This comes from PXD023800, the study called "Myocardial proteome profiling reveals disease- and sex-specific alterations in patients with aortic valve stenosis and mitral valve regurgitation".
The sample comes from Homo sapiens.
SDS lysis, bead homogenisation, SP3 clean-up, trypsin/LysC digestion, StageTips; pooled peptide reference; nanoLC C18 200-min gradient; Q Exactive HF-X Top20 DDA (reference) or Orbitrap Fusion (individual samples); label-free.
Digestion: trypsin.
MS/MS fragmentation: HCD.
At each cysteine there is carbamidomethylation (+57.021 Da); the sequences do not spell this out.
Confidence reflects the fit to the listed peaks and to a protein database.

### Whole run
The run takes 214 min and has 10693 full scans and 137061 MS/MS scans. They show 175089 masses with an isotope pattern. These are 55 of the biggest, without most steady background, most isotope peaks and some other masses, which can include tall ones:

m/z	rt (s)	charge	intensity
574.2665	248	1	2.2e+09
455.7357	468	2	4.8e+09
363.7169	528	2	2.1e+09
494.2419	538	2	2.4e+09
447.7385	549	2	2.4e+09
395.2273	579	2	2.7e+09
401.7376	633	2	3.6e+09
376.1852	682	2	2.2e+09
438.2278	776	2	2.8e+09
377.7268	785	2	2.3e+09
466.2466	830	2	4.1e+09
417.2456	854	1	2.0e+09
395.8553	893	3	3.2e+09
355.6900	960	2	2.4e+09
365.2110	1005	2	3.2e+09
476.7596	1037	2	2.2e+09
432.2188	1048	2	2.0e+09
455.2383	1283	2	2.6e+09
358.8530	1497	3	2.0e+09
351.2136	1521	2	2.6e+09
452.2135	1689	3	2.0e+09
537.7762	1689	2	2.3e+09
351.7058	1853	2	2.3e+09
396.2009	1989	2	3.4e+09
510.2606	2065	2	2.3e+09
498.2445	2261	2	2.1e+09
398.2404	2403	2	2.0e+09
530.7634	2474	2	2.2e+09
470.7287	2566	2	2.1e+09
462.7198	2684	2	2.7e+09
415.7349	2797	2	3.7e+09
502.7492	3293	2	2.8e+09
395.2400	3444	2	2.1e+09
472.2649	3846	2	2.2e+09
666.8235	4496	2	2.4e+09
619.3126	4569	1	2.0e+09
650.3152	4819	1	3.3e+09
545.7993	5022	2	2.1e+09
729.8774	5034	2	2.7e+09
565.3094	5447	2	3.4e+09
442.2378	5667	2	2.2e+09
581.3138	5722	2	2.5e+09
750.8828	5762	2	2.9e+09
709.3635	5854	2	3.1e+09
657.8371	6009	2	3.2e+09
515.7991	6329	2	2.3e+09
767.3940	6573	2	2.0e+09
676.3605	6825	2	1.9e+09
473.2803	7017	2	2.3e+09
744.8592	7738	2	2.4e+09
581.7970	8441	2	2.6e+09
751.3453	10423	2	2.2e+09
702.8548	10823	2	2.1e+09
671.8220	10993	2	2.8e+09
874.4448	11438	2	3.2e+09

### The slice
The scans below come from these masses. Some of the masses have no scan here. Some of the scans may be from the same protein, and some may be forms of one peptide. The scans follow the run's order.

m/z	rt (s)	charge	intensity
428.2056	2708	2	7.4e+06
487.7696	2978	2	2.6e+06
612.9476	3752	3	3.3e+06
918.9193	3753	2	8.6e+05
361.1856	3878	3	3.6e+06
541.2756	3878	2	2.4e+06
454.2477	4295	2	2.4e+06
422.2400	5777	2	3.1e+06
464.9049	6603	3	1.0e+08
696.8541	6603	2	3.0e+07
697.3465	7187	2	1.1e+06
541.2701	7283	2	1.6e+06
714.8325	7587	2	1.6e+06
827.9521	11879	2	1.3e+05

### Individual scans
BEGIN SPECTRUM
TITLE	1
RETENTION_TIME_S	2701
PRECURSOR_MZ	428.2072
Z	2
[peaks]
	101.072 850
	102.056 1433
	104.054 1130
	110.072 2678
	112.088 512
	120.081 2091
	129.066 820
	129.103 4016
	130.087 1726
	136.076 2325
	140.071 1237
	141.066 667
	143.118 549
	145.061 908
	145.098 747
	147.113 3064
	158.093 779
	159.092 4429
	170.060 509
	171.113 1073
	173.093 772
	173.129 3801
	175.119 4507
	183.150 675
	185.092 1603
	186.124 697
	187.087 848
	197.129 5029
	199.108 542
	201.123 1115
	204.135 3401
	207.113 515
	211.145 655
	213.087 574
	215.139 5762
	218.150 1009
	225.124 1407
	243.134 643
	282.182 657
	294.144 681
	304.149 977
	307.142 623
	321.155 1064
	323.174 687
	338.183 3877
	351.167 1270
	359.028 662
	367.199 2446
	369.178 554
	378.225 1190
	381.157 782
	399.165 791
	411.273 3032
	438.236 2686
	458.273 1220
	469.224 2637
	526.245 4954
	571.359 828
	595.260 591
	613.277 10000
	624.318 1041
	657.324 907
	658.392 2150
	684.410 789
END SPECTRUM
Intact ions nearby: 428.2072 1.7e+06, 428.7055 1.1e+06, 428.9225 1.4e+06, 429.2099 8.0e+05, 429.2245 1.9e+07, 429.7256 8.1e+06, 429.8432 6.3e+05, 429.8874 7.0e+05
Top candidate: ELSGMYR [99%]
Annotation: 175.12 = y1, 338.18 = y2, 469.22 = y3, 526.25 = y4, 613.28 = y5, 307.14 = y5++, 243.13 = b2, 158.09 = y1-NH3, 321.16 = y2-NH3, 225.12 = b2-H2O, 369.18 = b4-H2O, 102.06 = a1, 215.14 = a2, 104.05 = imm M, 112.09 = imm R-NH3, 136.08 = imm Y

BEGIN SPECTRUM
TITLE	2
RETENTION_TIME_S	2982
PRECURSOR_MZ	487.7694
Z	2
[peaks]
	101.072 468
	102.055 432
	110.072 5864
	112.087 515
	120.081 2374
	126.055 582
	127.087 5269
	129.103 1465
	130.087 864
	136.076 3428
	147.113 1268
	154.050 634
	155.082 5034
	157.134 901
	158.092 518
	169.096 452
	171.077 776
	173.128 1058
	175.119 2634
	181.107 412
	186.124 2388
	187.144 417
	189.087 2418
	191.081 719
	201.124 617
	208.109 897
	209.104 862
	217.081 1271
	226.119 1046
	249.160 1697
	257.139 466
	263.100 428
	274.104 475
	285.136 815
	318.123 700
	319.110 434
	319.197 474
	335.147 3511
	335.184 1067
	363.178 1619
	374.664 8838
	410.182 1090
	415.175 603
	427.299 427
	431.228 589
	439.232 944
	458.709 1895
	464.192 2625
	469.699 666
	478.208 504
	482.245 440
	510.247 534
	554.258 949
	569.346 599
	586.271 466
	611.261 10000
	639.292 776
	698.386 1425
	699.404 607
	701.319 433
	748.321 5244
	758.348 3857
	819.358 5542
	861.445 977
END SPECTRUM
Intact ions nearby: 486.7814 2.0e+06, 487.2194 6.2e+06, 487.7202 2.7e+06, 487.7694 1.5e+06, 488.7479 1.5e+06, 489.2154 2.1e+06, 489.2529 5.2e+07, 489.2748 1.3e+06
Top candidate: LYEHLTAK [75%]
Annotation: 147.11 = y1, 319.20 = y3, 569.35 = y5, 698.39 = y6, 861.45 = y7, 431.23 = y7++, 129.10 = y1-H2O, 130.09 = y1-NH3, 201.12 = y2-NH3, 249.16 = a2, 102.06 = imm E, 110.07 = imm H, 136.08 = imm Y

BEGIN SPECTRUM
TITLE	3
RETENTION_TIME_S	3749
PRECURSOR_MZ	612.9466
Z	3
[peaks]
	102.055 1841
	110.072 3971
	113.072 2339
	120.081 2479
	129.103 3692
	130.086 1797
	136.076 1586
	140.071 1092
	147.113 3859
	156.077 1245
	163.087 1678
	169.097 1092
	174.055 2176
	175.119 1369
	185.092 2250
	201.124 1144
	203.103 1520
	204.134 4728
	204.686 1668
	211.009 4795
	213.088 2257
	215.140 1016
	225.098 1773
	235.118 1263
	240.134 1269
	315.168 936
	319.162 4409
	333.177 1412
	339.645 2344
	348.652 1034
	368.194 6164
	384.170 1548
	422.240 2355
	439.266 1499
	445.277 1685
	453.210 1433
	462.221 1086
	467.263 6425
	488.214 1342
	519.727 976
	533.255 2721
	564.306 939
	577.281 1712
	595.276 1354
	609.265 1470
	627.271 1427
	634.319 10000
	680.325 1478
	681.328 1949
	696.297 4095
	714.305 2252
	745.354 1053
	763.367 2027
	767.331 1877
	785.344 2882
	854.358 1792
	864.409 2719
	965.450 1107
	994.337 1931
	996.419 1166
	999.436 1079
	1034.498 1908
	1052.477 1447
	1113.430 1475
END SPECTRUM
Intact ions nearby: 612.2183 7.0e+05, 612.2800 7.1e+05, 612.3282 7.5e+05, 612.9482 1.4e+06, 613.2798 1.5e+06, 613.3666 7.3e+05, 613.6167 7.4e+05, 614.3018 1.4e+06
Top candidate: HSLN[+0.9840]SSSASTTEPDFQK [98%]
Annotation: 147.11 = y1, 422.24 = y3, 634.32 = y5, 763.37 = y6, 864.41 = y7, 965.45 = y8, 225.10 = b2, 453.21 = b4, 627.27 = b6, 714.31 = b7, 785.34 = b8, 129.10 = y1-H2O, 130.09 = y1-NH3, 745.35 = y6-H2O, 609.27 = b6-H2O, 696.30 = b7-H2O, 348.65 = b7-H2O++, 767.33 = b8-H2O, 384.17 = b8-H2O++, 854.36 = b9-H2O, 185.09 = int. PD-CO, 201.12 = int. SL, 203.10 = int. TT, 213.09 = int. PD, 488.21 = int. PDFQ, 102.06 = imm E, 110.07 = imm H, 120.08 = imm F

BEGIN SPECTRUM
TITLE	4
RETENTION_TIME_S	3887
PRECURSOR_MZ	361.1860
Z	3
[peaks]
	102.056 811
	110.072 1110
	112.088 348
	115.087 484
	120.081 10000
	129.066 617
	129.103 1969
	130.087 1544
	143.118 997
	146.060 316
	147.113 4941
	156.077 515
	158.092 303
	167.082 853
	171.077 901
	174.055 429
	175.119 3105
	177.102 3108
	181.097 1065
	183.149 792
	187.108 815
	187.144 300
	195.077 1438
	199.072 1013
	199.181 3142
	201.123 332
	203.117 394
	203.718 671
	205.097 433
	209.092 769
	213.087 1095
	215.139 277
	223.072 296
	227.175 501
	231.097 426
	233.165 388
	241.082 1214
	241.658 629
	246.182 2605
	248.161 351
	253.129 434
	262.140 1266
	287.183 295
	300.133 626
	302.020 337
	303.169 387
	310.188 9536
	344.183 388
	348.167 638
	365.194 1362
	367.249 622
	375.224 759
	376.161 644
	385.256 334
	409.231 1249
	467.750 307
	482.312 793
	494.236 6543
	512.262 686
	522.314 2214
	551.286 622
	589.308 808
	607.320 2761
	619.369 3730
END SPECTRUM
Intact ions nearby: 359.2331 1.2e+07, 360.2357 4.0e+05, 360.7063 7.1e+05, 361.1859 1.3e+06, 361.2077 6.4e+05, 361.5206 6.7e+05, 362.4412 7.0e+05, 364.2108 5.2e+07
Top candidate: EEGFPIRPH [99%]
Annotation: 156.08 = y1, 253.13 = y2, 409.23 = y3, 522.31 = y4, 619.37 = y5, 310.19 = y5++, 467.75 = y8-H2O++, 241.08 = b2-H2O, 102.06 = a1, 231.10 = a2, 110.07 = imm H, 112.09 = imm R-NH3, 120.08 = imm F

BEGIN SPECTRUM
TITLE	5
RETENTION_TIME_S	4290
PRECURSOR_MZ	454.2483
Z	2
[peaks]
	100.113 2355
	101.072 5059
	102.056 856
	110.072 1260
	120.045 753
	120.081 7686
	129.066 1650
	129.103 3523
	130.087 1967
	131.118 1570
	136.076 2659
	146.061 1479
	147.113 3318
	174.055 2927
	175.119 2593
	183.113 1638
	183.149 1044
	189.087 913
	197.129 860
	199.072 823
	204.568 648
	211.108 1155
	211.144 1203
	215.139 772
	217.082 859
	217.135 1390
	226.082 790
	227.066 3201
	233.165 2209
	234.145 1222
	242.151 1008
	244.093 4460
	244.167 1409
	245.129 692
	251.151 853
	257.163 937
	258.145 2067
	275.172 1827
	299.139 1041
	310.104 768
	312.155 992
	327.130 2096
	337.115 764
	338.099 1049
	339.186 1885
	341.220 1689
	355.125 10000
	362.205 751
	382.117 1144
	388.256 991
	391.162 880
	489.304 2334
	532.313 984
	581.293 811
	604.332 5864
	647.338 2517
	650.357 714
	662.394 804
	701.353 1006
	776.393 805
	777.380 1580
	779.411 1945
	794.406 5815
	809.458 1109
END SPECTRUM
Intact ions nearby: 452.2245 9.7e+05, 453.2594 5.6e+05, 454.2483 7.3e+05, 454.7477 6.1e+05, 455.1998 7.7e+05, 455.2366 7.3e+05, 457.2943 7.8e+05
Top candidate: IW[+3.9949]DTLQK [90%]
Annotation: 147.11 = y1, 275.17 = y2, 388.26 = y3, 489.30 = y4, 604.33 = y5, 794.41 = y6, 129.10 = y1-H2O, 130.09 = y1-NH3, 257.16 = y2-H2O, 258.15 = y2-NH3, 776.39 = y6-H2O, 777.38 = y6-NH3, 101.07 = imm Q

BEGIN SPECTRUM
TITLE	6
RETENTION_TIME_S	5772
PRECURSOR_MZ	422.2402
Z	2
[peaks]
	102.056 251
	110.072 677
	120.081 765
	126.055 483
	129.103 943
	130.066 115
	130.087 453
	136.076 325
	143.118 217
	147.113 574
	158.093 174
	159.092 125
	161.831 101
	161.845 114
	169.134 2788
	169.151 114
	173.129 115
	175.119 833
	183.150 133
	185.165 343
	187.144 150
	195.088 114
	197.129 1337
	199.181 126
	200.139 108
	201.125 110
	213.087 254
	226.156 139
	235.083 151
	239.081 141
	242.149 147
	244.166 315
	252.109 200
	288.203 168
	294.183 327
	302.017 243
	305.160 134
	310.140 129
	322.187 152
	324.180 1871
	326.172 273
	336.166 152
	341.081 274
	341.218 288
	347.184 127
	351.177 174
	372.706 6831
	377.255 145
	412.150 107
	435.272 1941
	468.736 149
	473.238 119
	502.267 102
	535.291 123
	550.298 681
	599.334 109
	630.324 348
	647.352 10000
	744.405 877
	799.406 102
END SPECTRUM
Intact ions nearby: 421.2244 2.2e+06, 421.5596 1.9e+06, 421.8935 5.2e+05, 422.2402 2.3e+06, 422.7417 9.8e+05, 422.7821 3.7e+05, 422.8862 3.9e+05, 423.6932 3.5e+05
Top candidate: VPPDLFR [99%]
Annotation: 175.12 = y1, 322.19 = y2, 435.27 = y3, 550.30 = y4, 647.35 = y5, 324.18 = y5++, 744.41 = y6, 372.71 = y6++, 197.13 = b2, 294.18 = b3, 158.09 = y1-NH3, 305.16 = y2-NH3, 630.32 = y5-NH3, 169.13 = a2, 213.09 = int. PD, 310.14 = int. PPD, 326.17 = int. PDL, 473.24 = int. PDLF, 120.08 = imm F

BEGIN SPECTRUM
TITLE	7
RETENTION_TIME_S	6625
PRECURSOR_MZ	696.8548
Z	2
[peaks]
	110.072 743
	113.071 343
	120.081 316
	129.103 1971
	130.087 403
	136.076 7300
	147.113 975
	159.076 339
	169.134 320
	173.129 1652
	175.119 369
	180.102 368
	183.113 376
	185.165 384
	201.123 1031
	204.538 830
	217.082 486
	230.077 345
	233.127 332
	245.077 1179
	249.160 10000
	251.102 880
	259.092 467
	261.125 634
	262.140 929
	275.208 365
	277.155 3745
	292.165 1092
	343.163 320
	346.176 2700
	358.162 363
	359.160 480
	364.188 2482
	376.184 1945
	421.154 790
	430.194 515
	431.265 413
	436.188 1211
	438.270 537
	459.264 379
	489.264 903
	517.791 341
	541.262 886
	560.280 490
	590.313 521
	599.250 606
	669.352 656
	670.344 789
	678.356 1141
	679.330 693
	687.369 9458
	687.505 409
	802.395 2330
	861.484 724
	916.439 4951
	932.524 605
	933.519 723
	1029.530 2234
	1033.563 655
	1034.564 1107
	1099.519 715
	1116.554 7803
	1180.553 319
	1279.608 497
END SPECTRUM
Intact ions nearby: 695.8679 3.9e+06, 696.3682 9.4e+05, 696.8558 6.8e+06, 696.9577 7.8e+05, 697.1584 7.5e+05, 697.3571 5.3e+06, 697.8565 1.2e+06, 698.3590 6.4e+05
Top candidate: LYSLNDPTLNDK [99%]
Annotation: 147.11 = y1, 262.14 = y2, 376.18 = y3, 489.26 = y4, 590.31 = y5, 687.37 = y6, 802.40 = y7, 916.44 = y8, 1029.53 = y9, 1116.55 = y10, 1279.61 = y11, 277.16 = b2, 364.19 = b3, 129.10 = y1-H2O, 130.09 = y1-NH3, 359.16 = y3-NH3, 669.35 = y6-H2O, 670.34 = y6-NH3, 1099.52 = y10-NH3, 346.18 = b3-H2O, 459.26 = b4-H2O, 249.16 = a2, 173.13 = int. SL-CO, 183.11 = int. SL-H2O, 201.12 = int. SL, 230.08 = int. ND, 251.10 = int. YS, 343.16 = int. LND, 430.19 = int. SLND, 541.26 = int. PTLND, 136.08 = imm Y

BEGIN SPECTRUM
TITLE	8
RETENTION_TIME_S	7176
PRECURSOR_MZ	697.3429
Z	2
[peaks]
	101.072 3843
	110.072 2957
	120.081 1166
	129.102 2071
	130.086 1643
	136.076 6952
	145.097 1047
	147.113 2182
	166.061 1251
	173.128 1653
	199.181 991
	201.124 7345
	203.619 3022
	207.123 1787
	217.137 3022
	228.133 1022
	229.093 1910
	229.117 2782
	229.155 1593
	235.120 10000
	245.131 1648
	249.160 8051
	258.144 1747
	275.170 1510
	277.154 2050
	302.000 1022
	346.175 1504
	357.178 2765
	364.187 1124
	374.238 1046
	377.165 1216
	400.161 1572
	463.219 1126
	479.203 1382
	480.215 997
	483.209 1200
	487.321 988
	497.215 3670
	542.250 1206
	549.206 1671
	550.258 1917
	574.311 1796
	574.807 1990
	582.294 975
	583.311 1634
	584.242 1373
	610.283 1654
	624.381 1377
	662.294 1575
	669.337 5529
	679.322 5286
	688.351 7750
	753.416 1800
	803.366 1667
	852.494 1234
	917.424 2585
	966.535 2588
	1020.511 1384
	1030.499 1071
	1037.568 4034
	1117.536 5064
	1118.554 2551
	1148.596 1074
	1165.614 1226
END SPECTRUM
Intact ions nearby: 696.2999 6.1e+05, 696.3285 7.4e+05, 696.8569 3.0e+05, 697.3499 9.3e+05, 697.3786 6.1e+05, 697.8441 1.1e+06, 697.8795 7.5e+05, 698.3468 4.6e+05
Compared with scan 7, this peptide measures about 0.98 Da heavier. Recurring here: that scan's b2, b3 and y1. Shifted by that mass: that scan's y3 to 377.17, y6 to 688.35, y7 to 803.37, y8 to 917.42, y9 to 1030.50.
Top candidate: LYSLNDPTLN[+0.9840]DK [85%]
Annotation: 147.11 = y1, 377.17 = y3, 688.35 = y6, 803.37 = y7, 917.42 = y8, 1030.50 = y9, 1117.54 = y10, 277.15 = b2, 364.19 = b3, 129.10 = y1-H2O, 130.09 = y1-NH3, 550.26 = y10-H2O++, 346.18 = b3-H2O, 249.16 = a2, 136.08 = imm Y

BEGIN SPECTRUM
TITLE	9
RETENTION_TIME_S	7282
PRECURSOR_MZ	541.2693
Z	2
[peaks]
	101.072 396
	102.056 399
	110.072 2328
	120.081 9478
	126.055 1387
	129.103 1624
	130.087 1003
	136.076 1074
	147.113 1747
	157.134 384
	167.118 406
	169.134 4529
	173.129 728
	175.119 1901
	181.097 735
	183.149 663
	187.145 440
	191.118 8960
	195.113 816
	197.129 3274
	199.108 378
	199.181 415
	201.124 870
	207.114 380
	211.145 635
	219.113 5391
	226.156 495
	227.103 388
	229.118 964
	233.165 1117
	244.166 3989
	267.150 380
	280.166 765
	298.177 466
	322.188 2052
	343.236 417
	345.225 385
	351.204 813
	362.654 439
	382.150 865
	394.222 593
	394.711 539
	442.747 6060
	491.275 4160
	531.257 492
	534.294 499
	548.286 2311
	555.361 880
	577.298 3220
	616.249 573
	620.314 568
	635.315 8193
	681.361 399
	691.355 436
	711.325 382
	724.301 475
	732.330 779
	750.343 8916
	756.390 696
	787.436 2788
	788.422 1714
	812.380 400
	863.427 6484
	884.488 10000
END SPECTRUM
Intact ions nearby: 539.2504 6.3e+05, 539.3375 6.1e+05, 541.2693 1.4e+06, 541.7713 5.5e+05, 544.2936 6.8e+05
Top candidate: AFIDSPEFR [99%]
Annotation: 175.12 = y1, 322.19 = y2, 548.29 = y4, 635.32 = y5, 750.34 = y6, 863.43 = y7, 219.11 = b2, 531.26 = y4-NH3, 732.33 = y6-H2O, 191.12 = a2, 199.11 = int. PE-CO, 201.12 = int. ID-CO, 227.10 = int. PE, 229.12 = int. ID, 102.06 = imm E, 120.08 = imm F

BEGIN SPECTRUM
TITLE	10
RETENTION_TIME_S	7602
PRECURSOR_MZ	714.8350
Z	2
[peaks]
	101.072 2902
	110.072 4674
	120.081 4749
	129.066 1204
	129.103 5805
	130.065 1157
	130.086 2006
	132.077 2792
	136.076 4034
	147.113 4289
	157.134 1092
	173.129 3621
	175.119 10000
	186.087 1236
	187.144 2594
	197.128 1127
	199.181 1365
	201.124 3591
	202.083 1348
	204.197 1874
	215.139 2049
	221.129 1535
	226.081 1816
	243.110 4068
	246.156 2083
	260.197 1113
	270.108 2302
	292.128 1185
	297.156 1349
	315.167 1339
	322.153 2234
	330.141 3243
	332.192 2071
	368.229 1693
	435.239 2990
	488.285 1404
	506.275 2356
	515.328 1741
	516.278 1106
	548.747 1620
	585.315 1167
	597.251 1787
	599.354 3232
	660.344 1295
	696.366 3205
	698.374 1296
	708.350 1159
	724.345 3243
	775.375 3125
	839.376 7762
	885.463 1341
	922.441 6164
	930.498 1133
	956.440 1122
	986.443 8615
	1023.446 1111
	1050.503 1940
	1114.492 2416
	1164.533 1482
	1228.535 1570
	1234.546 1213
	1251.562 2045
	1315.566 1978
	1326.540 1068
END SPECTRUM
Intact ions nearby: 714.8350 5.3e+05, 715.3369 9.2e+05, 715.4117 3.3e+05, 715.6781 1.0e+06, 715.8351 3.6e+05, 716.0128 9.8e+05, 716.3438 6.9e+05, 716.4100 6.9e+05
Top candidate: ISNQFDW[+31.9898]ALM[+15.9949]R [90%]
Annotation: 175.12 = y1, 322.15 = y2, 435.24 = y3, 506.28 = y4, 724.35 = y5, 839.38 = y6, 986.44 = y7, 1114.49 = y8, 1228.54 = y9, 1315.57 = y10, 201.12 = b2, 315.17 = b3, 660.34 = y5-CH4SO, 775.38 = y6-CH4SO, 922.44 = y7-CH4SO, 1050.50 = y8-CH4SO, 548.75 = y8-H2O++, 297.16 = b3-H2O, 173.13 = a2, 330.14 = int. SNQ, 101.07 = imm Q, 120.08 = imm F

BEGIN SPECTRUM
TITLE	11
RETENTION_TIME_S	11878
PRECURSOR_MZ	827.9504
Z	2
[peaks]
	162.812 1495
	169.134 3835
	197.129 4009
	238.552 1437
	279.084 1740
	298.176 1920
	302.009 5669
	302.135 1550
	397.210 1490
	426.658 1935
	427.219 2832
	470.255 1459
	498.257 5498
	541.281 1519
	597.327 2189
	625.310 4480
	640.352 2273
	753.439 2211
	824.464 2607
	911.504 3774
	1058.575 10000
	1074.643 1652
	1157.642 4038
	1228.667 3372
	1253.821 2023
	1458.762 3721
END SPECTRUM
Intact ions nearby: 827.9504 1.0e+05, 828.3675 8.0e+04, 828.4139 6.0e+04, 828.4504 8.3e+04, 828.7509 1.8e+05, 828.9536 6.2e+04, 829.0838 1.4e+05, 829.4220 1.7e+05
Top candidate: PVTEAVFSALVTGHAR [99%]
Annotation: 541.28 = y5, 640.35 = y6, 753.44 = y7, 824.46 = y8, 911.50 = y9, 1058.58 = y10, 1157.64 = y11, 1228.67 = y12, 1458.76 = y14, 197.13 = b2, 298.18 = b3, 427.22 = b4, 498.26 = b5, 597.33 = b6, 169.13 = a2, 302.14 = int. TEA

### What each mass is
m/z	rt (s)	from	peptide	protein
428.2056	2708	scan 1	ELSGMYR	POPDC1
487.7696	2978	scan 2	LYEHLTAK (uncertain)	LRPPRC, if the peptide is right
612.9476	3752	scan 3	HSLN[+0.9840]SSSASTTEPDFQK	LRPPRC
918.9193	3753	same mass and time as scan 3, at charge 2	HSLN[+0.9840]SSSASTTEPDFQK	LRPPRC
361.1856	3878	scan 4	EEGFPIRPH	LRPPRC
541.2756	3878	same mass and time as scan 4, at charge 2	EEGFPIRPH	LRPPRC
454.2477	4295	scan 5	IW[+3.9949]DTLQK	LRPPRC
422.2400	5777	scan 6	VPPDLFR	POPDC1
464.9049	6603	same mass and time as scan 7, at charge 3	LYSLNDPTLNDK	POPDC1
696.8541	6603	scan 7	LYSLNDPTLNDK	POPDC1
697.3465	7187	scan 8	LYSLNDPTLN[+0.9840]DK	POPDC1
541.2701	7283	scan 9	AFIDSPEFR	POPDC1
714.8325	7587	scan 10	ISNQFDW[+31.9898]ALM[+15.9949]R	LRPPRC
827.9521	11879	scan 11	PVTEAVFSALVTGHAR	LRPPRC

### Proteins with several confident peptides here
- Scans 1, 6, 7, 8 and 9: 4 peptides of Popeye domain-containing protein 1 (POPDC1, Q8NE79). These scans cover residues 123-129, 137-143, 197-205 and 261-272 of its 360 residues.
- Scans 3, 4, 5, 10 and 11: 5 peptides of Leucine-rich PPR motif-containing protein, mitochondrial (LRPPRC, P42704). These scans cover residues 79-89, 149-155, 229-244, 432-440 and 1021-1037 of its 1394 residues. Scan 2 may belong here too.